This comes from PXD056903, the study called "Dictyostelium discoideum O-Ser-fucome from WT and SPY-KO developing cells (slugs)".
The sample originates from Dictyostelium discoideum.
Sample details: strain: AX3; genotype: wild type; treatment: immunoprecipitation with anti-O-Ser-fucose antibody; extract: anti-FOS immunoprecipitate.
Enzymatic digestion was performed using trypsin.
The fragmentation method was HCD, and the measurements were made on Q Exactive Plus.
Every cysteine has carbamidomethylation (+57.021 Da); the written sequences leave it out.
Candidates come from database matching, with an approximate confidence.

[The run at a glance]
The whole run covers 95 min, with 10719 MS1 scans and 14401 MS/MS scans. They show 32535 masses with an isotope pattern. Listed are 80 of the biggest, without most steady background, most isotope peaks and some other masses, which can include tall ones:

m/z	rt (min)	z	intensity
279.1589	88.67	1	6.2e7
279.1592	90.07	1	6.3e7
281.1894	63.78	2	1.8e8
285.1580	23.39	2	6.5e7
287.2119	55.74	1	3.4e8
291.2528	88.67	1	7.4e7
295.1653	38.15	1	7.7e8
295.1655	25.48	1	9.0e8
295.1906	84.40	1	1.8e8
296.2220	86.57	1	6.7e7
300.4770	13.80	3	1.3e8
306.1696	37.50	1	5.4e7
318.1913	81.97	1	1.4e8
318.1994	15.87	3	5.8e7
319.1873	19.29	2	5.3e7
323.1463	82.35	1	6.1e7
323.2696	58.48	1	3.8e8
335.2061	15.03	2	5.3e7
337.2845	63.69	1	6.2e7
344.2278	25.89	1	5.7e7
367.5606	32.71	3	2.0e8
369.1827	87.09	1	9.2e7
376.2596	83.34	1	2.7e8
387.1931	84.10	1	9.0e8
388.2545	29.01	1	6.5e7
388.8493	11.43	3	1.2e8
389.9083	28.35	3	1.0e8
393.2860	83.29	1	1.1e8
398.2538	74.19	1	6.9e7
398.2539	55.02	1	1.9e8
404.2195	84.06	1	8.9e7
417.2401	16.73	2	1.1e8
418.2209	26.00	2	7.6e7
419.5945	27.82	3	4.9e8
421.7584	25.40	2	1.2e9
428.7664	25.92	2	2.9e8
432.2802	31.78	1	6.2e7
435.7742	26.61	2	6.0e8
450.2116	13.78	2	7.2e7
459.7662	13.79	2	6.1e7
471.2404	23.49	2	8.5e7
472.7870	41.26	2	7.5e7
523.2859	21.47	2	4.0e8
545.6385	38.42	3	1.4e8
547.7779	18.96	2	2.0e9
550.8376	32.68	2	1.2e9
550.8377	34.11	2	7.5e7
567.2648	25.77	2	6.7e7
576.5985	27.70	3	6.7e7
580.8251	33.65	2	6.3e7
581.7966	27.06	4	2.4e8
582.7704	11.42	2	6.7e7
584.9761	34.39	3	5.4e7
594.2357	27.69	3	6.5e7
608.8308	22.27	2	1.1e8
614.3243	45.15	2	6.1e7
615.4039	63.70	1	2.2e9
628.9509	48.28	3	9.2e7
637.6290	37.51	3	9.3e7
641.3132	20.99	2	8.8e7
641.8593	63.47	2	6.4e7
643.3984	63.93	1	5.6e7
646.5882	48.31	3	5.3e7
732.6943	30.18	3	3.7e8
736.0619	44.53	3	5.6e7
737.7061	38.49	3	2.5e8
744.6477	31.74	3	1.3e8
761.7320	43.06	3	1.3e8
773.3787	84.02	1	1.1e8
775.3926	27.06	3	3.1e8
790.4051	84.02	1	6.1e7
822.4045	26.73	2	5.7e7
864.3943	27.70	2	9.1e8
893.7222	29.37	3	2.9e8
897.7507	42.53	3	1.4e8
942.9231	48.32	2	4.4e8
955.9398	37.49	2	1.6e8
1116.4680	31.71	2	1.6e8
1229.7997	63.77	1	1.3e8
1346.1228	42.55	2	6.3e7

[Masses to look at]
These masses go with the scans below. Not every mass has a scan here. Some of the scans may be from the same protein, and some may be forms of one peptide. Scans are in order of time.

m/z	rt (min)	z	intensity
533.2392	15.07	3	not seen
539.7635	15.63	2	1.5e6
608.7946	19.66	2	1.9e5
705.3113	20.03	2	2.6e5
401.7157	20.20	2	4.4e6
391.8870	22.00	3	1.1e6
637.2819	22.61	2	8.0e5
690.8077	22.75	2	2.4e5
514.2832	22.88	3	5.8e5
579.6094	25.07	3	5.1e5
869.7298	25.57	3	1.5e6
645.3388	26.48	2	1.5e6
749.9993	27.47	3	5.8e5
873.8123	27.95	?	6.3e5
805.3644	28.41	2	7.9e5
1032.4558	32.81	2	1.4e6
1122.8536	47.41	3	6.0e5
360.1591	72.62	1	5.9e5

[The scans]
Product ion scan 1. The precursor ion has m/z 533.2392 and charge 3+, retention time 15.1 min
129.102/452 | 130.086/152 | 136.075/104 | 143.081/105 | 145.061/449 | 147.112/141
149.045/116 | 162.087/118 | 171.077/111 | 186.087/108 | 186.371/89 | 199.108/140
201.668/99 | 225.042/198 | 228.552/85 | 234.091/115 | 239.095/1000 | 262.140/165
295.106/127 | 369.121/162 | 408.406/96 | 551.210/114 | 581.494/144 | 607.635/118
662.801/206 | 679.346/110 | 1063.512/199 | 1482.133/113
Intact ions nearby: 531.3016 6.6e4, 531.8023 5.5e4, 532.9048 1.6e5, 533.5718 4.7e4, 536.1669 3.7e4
Best match: SGQCTPTSIKCDDK via the M+1 peak
Conf.: 90%
Competing matches: n/a
Source protein: Protein psiI (psiI, Q54I92)
Marked peaks: {"147.112": "y1", "262.140": "y2", "1063.512": "y9", "662.801": "y11^2", "145.061": "b2", "129.102": "y1-18", "130.086": "y1-17"}

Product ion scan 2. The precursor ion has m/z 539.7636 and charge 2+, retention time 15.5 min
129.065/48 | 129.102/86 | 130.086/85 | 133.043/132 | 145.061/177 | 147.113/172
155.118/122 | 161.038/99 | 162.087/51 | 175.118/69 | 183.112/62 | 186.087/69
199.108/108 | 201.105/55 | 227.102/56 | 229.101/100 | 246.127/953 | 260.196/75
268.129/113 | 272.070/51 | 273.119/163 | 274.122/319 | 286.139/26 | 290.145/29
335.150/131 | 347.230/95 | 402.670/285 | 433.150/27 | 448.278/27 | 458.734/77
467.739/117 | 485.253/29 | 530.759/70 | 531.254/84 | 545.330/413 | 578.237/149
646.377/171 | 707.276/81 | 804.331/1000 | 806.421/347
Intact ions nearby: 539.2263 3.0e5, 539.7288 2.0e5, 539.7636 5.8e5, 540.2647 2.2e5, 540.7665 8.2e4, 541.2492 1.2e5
Best match: SGQCTPTSIK
Conf.: 99%
Competing matches: n/a
Source protein: Protein psiI (psiI, Q54I92)
Marked peaks: {"147.113": "y1", "260.196": "y2", "347.230": "y3", "448.278": "y4", "545.330": "y5", "646.377": "y6", "467.739": "y8^2", "145.061": "b2", "273.119": "b3", "433.150": "b4", "129.102": "y1-18", "130.086": "y1-17", "458.734": "y8-18^2", "530.759": "precursor-18^2", "531.254": "precursor-17^2", "268.129": "int(PTS-18)", "286.139": "int(PTS)", "133.043": "immonium C(cam)"}

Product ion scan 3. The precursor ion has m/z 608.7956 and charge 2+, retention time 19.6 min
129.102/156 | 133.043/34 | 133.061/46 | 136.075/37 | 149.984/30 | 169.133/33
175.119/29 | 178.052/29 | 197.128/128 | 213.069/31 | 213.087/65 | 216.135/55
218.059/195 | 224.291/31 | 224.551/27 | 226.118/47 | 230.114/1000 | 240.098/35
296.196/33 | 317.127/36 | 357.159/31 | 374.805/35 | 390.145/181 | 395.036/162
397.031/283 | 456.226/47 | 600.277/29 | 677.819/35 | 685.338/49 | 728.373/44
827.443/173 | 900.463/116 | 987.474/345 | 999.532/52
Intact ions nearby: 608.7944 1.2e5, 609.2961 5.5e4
Best match: GCVSKPVVCPN
Conf.: 99%
Competing matches: n/a
Source protein: Protein psiI (psiI, Q54I92)
Marked peaks: {"133.061": "y1", "230.114": "y2", "390.145": "y3", "685.338": "y6", "900.463": "y8", "999.532": "y9", "218.059": "b2", "317.127": "b3", "728.373": "b7", "827.443": "b8", "987.474": "b9", "213.087": "y2-17", "600.277": "precursor-17^2", "169.133": "int(PV-28)", "197.128": "int(PV)", "216.135": "int(SK)", "296.196": "int(PVV)", "357.159": "int(VCP)", "456.226": "int(PVVC)", "133.043": "immonium C(cam)"}

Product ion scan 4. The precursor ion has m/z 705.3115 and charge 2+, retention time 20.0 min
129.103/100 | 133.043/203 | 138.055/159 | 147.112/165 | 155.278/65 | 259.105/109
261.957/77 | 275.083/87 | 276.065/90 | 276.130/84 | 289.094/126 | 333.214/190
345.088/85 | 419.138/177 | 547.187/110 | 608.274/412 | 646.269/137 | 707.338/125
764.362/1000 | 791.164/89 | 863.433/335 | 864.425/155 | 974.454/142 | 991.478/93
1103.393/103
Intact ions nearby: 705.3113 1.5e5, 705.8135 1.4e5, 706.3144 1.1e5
Best match: SGNCQVGVCDSVK
Conf.: 99%
Competing matches: n/a
Source protein: Protein psiI (psiI, Q54I92)
Marked peaks: {"147.112": "y1", "333.214": "y3", "608.274": "y5", "707.338": "y6", "764.362": "y7", "863.433": "y8", "991.478": "y9", "259.105": "b3", "419.138": "b4", "547.187": "b5", "646.269": "b6", "129.103": "y1-18", "974.454": "y9-17", "275.083": "int(NC)", "276.065": "int(CD)", "289.094": "int(CQ)", "133.043": "immonium C(cam)"}

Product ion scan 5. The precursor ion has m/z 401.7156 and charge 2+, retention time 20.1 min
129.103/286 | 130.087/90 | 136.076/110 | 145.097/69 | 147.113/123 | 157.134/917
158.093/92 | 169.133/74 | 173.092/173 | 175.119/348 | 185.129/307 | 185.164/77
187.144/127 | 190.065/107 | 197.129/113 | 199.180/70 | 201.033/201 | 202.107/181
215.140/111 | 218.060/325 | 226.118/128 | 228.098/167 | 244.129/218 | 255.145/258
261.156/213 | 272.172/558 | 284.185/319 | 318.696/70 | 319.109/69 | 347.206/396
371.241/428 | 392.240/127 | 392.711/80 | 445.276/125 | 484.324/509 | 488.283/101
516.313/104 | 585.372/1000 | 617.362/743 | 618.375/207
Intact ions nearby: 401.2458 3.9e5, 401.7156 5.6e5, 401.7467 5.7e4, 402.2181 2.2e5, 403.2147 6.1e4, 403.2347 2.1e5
Best match: GCTLVPR
Conf.: 98%
Competing matches: n/a
Source protein: Protein psiI (psiI, Q54I92)
Marked peaks: {"175.119": "y1", "272.172": "y2", "371.241": "y3", "484.324": "y4", "585.372": "y5", "218.060": "b2", "319.109": "b3", "158.093": "y1-17", "255.145": "y2-17", "284.185": "y5-18^2", "190.065": "a2", "392.711": "precursor-18^2", "169.133": "int(VP-28)", "187.144": "int(TL-28)", "197.129": "int(VP)", "215.140": "int(TL)"}

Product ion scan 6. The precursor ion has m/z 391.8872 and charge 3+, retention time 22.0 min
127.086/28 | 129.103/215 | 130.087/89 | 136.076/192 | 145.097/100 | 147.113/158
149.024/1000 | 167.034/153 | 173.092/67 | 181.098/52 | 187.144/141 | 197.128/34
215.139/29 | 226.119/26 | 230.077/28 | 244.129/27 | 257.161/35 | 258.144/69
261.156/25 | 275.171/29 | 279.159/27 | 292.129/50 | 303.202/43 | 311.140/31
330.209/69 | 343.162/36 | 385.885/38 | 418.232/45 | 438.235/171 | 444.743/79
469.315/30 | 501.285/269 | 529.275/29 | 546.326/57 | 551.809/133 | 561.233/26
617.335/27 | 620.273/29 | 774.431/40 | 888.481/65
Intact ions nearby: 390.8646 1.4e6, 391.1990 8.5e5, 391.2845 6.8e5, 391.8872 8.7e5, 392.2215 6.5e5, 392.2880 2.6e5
Best match: ATINDIKDGVK
Conf.: 99%
Competing matches: n/a
Source protein: Reticulon-like protein (rtnlc, Q54CA6)
Marked peaks: {"147.113": "y1", "303.202": "y3", "418.232": "y4", "546.326": "y5", "330.209": "y6^2", "774.431": "y7", "888.481": "y8", "444.743": "y8^2", "501.285": "y9^2", "551.809": "y10^2", "173.092": "b2", "129.103": "y1-18", "130.087": "y1-17", "145.097": "a2", "385.885": "precursor-18^3", "343.162": "int(IND)"}

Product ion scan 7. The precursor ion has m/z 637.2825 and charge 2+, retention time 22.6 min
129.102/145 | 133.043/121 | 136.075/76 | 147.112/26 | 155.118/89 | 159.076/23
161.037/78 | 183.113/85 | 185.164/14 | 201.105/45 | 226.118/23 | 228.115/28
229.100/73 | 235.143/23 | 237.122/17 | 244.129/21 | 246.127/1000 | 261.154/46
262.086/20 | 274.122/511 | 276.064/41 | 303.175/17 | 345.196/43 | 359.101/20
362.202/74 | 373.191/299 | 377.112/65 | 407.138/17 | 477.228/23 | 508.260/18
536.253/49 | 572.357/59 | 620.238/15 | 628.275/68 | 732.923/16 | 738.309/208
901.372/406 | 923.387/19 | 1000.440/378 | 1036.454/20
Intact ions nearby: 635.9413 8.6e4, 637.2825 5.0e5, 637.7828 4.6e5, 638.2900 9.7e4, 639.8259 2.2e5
Best match: CLVYTCDTNK
Conf.: 99%
Competing matches: n/a
Source protein: Protein psiI (psiI, Q54I92)
Marked peaks: {"147.112": "y1", "261.154": "y2", "362.202": "y3", "477.228": "y4", "738.309": "y6", "901.372": "y7", "1000.440": "y8", "274.122": "b2", "373.191": "b3", "536.253": "b4", "129.102": "y1-18", "244.129": "y2-17", "620.238": "y5-17", "133.043": "a1", "246.127": "a2", "345.196": "a3", "508.260": "a4", "628.275": "precursor-18^2", "262.086": "int(TC)", "276.064": "int(CD)", "359.101": "int(TCD-18)", "377.112": "int(TCD)", "136.075": "immonium Y"}

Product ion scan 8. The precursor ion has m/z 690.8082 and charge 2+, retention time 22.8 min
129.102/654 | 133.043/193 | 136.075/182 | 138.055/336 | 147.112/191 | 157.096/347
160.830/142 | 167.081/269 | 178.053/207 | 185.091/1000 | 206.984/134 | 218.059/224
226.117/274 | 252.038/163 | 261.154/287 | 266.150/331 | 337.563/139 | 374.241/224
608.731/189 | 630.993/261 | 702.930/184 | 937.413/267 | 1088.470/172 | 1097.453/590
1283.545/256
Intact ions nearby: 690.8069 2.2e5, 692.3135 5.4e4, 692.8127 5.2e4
Best match: PSVCSCGCVLNK
Conf.: 99%
Competing matches: n/a
Source protein: Protein psiI (psiI, Q54I92)
Marked peaks: {"147.112": "y1", "261.154": "y2", "374.241": "y3", "937.413": "y8", "1097.453": "y9", "1283.545": "y11", "185.091": "b2", "129.102": "y1-18", "167.081": "b2-18", "266.150": "b3-18", "157.096": "a2", "218.059": "int(CG)", "133.043": "immonium C(cam)"}

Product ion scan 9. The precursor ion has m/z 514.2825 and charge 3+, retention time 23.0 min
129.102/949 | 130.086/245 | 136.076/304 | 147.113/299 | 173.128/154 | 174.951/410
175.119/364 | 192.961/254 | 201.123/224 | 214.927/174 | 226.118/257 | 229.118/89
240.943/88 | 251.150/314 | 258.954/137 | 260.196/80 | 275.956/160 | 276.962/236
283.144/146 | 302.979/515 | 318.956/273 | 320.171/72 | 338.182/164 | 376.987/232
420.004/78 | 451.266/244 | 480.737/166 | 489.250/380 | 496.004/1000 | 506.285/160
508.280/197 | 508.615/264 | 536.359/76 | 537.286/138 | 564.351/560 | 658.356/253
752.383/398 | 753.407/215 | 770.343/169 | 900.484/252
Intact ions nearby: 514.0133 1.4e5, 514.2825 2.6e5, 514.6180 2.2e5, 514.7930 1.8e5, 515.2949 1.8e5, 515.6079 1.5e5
Best match: LHSLIPQSQTTSTK
Conf.: 99%
Competing matches: n/a
Source protein: Reticulon-like protein (rtnlc, Q54CA6)
Marked peaks: {"147.113": "y1", "537.286": "y5", "752.383": "y7", "489.250": "y9^2", "251.150": "b2", "338.182": "b3", "451.266": "b4", "564.351": "b5", "129.102": "y1-18", "130.086": "y1-17", "480.737": "y9-17^2", "320.171": "b3-18", "536.359": "a5", "508.280": "precursor-18^3", "508.615": "precursor-18^3 isotope"}

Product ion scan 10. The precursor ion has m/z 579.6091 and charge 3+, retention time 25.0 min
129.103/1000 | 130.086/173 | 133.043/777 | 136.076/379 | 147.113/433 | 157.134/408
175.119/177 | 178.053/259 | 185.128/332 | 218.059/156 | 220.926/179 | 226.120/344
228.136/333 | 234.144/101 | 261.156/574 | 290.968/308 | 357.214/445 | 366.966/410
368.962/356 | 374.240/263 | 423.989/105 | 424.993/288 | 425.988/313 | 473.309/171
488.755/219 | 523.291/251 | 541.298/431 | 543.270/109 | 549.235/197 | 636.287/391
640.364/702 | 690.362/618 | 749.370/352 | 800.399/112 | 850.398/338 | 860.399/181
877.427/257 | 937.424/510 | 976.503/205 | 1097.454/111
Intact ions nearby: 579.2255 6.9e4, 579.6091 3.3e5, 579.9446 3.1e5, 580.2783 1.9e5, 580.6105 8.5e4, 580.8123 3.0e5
Compared with scan 8, this peptide measures about 356.20 Da heavier. The peaks in common include that scan's y1, y2, y3, y8 and y9. Moved by the same mass: scan 8's b2 to 541.298 (b5 here).
Best match: KLDPSVCSCGCVLNK
Conf.: 99%
Competing matches: n/a
Source protein: Protein psiI (psiI, Q54I92)
Marked peaks: {"147.113": "y1", "261.156": "y2", "374.240": "y3", "473.309": "y4", "690.362": "y6", "850.398": "y7", "937.424": "y8", "1097.454": "y9", "549.235": "y9^2", "357.214": "b3", "541.298": "b5", "640.364": "b6", "800.399": "b7", "129.103": "y1-18", "130.086": "y1-17", "523.291": "b5-18", "218.059": "int(CG)", "228.136": "int(LN)", "133.043": "immonium C(cam)"}

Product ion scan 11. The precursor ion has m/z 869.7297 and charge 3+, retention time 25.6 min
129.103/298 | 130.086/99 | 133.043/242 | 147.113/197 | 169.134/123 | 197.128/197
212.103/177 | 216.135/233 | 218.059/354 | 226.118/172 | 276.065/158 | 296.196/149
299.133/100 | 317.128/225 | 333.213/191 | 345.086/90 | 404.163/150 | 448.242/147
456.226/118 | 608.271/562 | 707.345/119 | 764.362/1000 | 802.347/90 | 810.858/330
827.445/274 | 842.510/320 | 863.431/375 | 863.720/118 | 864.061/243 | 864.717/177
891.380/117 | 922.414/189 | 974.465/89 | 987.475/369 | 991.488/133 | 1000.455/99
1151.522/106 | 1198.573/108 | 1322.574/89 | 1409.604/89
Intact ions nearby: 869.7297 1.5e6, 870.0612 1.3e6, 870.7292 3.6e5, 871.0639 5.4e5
Against scan 4, this peptide measures about 1197.56 Da heavier. Recurring here: that scan's y1, y3, y5, y6, y7, y8 and y9.
Best match: GCVSKPVVCPNSGNCQVGVCDSVK
Conf.: 99%
Competing matches: n/a
Source protein: Protein psiI (psiI, Q54I92)
Marked peaks: {"147.113": "y1", "333.213": "y3", "448.242": "y4", "608.271": "y5", "707.345": "y6", "764.362": "y7", "863.431": "y8", "991.488": "y9", "1151.522": "y10", "1322.574": "y12", "1409.604": "y13", "810.858": "y15^2", "218.059": "b2", "317.128": "b3", "404.163": "b4", "827.445": "b8", "987.475": "b9", "1198.573": "b11", "922.414": "b17^2", "1000.455": "b19^2", "129.103": "y1-18", "130.086": "y1-17", "974.465": "y9-17", "802.347": "y15-17^2", "863.720": "precursor-18^3", "864.061": "precursor-17^3", "169.134": "int(PV-28)", "197.128": "int(PV)", "212.103": "int(PN)", "216.135": "int(SK)", "276.065": "int(CD)", "296.196": "int(PVV)", "299.133": "int(PNS)", "456.226": "int(PVVC)", "133.043": "immonium C(cam)"}

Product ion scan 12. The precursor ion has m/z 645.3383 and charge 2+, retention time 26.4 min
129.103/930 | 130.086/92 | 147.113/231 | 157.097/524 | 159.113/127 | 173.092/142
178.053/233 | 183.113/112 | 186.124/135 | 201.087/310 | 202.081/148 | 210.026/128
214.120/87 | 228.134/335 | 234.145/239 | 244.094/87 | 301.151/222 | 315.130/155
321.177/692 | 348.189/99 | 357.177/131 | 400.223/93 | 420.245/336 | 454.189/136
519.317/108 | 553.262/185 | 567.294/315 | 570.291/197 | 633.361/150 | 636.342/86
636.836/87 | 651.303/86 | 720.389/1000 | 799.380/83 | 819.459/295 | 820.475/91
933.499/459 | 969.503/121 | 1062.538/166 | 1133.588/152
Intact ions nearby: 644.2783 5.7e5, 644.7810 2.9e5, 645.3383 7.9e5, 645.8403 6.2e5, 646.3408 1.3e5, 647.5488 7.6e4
Best match: GVAENVSNVVSSK
Conf.: 99%
Competing matches: n/a
Source protein: Reticulon-like protein (rtnlc, Q54CA6)
Marked peaks: {"147.113": "y1", "234.145": "y2", "321.177": "y3", "420.245": "y4", "519.317": "y5", "633.361": "y6", "720.389": "y7", "819.459": "y8", "933.499": "y9", "1062.538": "y10", "1133.588": "y11", "567.294": "y11^2", "157.097": "b2", "228.134": "b3", "357.177": "b4", "570.291": "b6", "969.503": "b10", "130.086": "y1-17", "454.189": "b5-17", "553.262": "b6-17", "129.103": "a2", "173.092": "int(AE-28)", "186.124": "int(NV-28)", "201.087": "int(AE)", "202.081": "int(SN)", "214.120": "int(NV)", "244.094": "int(EN)", "301.151": "int(NVS)", "315.130": "int(AEN)"}

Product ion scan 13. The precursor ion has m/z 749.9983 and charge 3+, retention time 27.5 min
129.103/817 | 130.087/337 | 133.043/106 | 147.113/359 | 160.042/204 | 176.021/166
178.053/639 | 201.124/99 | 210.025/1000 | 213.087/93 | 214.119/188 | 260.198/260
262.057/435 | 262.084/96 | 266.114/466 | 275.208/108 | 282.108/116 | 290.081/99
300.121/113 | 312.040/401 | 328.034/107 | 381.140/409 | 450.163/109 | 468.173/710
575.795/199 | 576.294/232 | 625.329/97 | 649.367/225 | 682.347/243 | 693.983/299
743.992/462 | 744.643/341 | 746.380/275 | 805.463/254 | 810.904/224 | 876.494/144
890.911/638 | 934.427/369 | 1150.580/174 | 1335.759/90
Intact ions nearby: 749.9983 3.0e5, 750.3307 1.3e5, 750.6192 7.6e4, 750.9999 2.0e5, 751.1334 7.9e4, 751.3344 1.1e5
Best match: [Gln->pyro-Glu]-QGPDSCEQNVCNAGVCTIKK
Conf.: 99%
Competing matches: n/a
Source protein: Protein psiI (psiI, Q54I92)
Marked peaks: {"147.113": "y1", "275.208": "y2", "649.367": "y5", "805.463": "y7", "876.494": "y8", "1150.580": "y10", "575.795": "y10^2", "625.329": "y11^2", "682.347": "y12^2", "746.380": "y13^2", "810.904": "y14^2", "890.911": "y15^2", "934.427": "y16^2", "693.983": "y18^3", "266.114": "b3", "381.140": "b4", "468.173": "b5", "129.103": "y1-18", "130.087": "y1-17", "450.163": "b5-18", "743.992": "precursor-18^3", "213.087": "int(PD)", "214.119": "int(NV)", "262.084": "int(CT)", "282.108": "int(PDS-18)", "290.081": "int(CE)", "300.121": "int(PDS)", "133.043": "immonium C(cam)", "576.294": "y10^2 isotope"}

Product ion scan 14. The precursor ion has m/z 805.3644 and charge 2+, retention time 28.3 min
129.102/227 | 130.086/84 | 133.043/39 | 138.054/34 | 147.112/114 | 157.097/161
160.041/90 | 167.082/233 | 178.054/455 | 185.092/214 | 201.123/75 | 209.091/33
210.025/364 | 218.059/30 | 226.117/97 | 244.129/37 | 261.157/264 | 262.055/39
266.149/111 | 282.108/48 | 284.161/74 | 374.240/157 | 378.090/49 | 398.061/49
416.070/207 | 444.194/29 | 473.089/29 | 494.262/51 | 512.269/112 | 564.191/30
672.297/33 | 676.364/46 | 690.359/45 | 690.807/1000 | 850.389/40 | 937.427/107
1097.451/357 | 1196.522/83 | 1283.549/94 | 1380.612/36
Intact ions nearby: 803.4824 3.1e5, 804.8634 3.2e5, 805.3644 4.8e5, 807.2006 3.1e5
Best match: LDPSVCSCGCVLNK via the M+1 peak
Conf.: 99%
Competing matches: n/a
Source protein: Protein psiI (psiI, Q54I92)
Marked peaks: {"147.112": "y1", "261.157": "y2", "374.240": "y3", "690.359": "y6", "850.389": "y7", "937.427": "y8", "1097.451": "y9", "1196.522": "y10", "1283.549": "y11", "1380.612": "y12", "690.807": "y12^2", "512.269": "b5", "672.297": "b6", "129.102": "y1-18", "130.086": "y1-17", "244.129": "y2-17", "494.262": "b5-18", "201.123": "a2", "157.097": "int(PS-28)", "167.082": "int(PS-18)", "185.092": "int(PS)", "218.059": "int(CG)", "266.149": "int(PSV-18)", "284.161": "int(PSV)", "378.090": "int(CGC)", "444.194": "int(PSVC)", "133.043": "immonium C(cam)"}

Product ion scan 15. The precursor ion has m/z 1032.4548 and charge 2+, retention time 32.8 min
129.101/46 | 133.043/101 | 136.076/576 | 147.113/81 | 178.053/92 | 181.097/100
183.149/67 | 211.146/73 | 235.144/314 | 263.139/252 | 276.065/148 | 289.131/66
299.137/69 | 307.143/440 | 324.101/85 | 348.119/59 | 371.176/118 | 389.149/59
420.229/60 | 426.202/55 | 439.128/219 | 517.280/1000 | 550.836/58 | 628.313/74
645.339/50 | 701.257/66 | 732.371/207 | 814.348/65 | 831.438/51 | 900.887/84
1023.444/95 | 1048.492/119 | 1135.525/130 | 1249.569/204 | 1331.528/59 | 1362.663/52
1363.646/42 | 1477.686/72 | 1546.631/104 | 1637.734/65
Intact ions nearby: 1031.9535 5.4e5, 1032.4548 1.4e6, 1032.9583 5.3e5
Best match: VYYCDINSGCVSQPLCK via the M+1 peak
Conf.: 99%
Competing matches: n/a
Source protein: Protein psiI (psiI, Q54I92)
Marked peaks: {"147.113": "y1", "307.143": "y2", "420.229": "y3", "517.280": "y4", "645.339": "y5", "732.371": "y6", "831.438": "y7", "1048.492": "y9", "1135.525": "y10", "1249.569": "y11", "1477.686": "y13", "900.887": "y15^2", "263.139": "b2", "426.202": "b3", "701.257": "b5", "814.348": "b6", "1331.528": "b11", "1546.631": "b13", "129.101": "y1-18", "289.131": "y2-18", "628.313": "y5-17", "235.144": "a2", "1023.444": "precursor-17^2", "183.149": "int(PL-28)", "211.146": "int(PL)", "276.065": "int(CD)", "324.101": "int(YC)", "371.176": "int(PLC)", "389.149": "int(CDI)", "439.128": "int(YCD)", "133.043": "immonium C(cam)", "136.076": "immonium Y"}

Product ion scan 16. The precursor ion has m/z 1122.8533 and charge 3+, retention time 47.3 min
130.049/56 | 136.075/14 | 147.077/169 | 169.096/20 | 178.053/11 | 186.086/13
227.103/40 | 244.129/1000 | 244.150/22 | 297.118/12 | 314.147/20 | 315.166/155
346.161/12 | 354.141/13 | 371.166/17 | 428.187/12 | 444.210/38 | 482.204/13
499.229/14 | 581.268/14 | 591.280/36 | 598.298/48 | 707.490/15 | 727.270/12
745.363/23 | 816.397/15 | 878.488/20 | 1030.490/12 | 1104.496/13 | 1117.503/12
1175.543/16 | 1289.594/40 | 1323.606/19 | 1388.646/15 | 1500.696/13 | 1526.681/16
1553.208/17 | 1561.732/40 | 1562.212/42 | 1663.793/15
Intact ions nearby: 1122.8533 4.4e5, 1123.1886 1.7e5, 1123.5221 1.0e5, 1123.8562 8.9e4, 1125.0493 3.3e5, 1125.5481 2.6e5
Best match: ANQGQVFASSNANPLYQQSNNGGENALFEAPQ via the M+1 peak
Conf.: 70%
Competing matches: ANQGQVFASSNANPLYQQSNN[Deamidated]GGENALFEAPQ (confidence 10%); something else (confidence 20%)
Either deamidation, or the instrument picked a heavier isotope.
Source protein: Protein psiI (psiI, Q54I92), if the peptide is right
Marked peaks under the best match: {"147.077": "y1", "244.129": "y2", "315.166": "y3", "444.210": "y4", "591.280": "y5", "186.086": "b2", "314.147": "b3", "371.166": "b4", "499.229": "b5", "598.298": "b6", "745.363": "b7", "816.397": "b8", "1104.496": "b11", "1175.543": "b12", "1289.594": "b13", "130.049": "y1-17", "227.103": "y2-17", "297.118": "b3-17", "354.141": "b4-17", "482.204": "b5-17", "581.268": "b6-17", "169.096": "int(AP)", "428.187": "int(NQGQ)", "136.075": "immonium Y"}

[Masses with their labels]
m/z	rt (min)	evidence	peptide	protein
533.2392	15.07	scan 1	SGQCTPTSIKCDDK via the M+1 peak	psiI
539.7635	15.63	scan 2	SGQCTPTSIK	psiI
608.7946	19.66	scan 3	GCVSKPVVCPN	psiI
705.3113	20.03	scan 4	SGNCQVGVCDSVK	psiI
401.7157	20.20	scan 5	GCTLVPR	psiI
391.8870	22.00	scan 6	ATINDIKDGVK	rtnlc
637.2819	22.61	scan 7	CLVYTCDTNK	psiI
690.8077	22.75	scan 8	PSVCSCGCVLNK	psiI
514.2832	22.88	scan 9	LHSLIPQSQTTSTK	rtnlc
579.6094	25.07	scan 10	KLDPSVCSCGCVLNK	psiI
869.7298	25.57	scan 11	GCVSKPVVCPNSGNCQVGVCDSVK	psiI
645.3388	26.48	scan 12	GVAENVSNVVSSK	rtnlc
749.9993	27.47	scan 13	[Gln->pyro-Glu]-QGPDSCEQNVCNAGVCTIKK	psiI
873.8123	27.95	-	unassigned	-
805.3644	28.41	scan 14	LDPSVCSCGCVLNK via the M+1 peak	psiI
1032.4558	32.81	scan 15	VYYCDINSGCVSQPLCK via the M+1 peak	psiI
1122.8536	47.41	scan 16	ANQGQVFASSNANPLYQQSNNGGENALFEAPQ via the M+1 peak (uncertain)	psiI, if the peptide is right
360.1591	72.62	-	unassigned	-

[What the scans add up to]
- Scans 1, 2, 3, 4, 5, 7, 8, 10, 11, 13, 14 and 15: 12 peptides of Protein psiI (psiI, Q54I92). These scans cover residues 322-335, 393-443 and 549-589 of its 719 residues. Scan 16 may belong here too.
- Scans 6, 9 and 12: 3 peptides of Reticulon-like protein (rtnlc, Q54CA6). These scans cover residues 50-62, 72-82 and 300-313 of its 316 residues.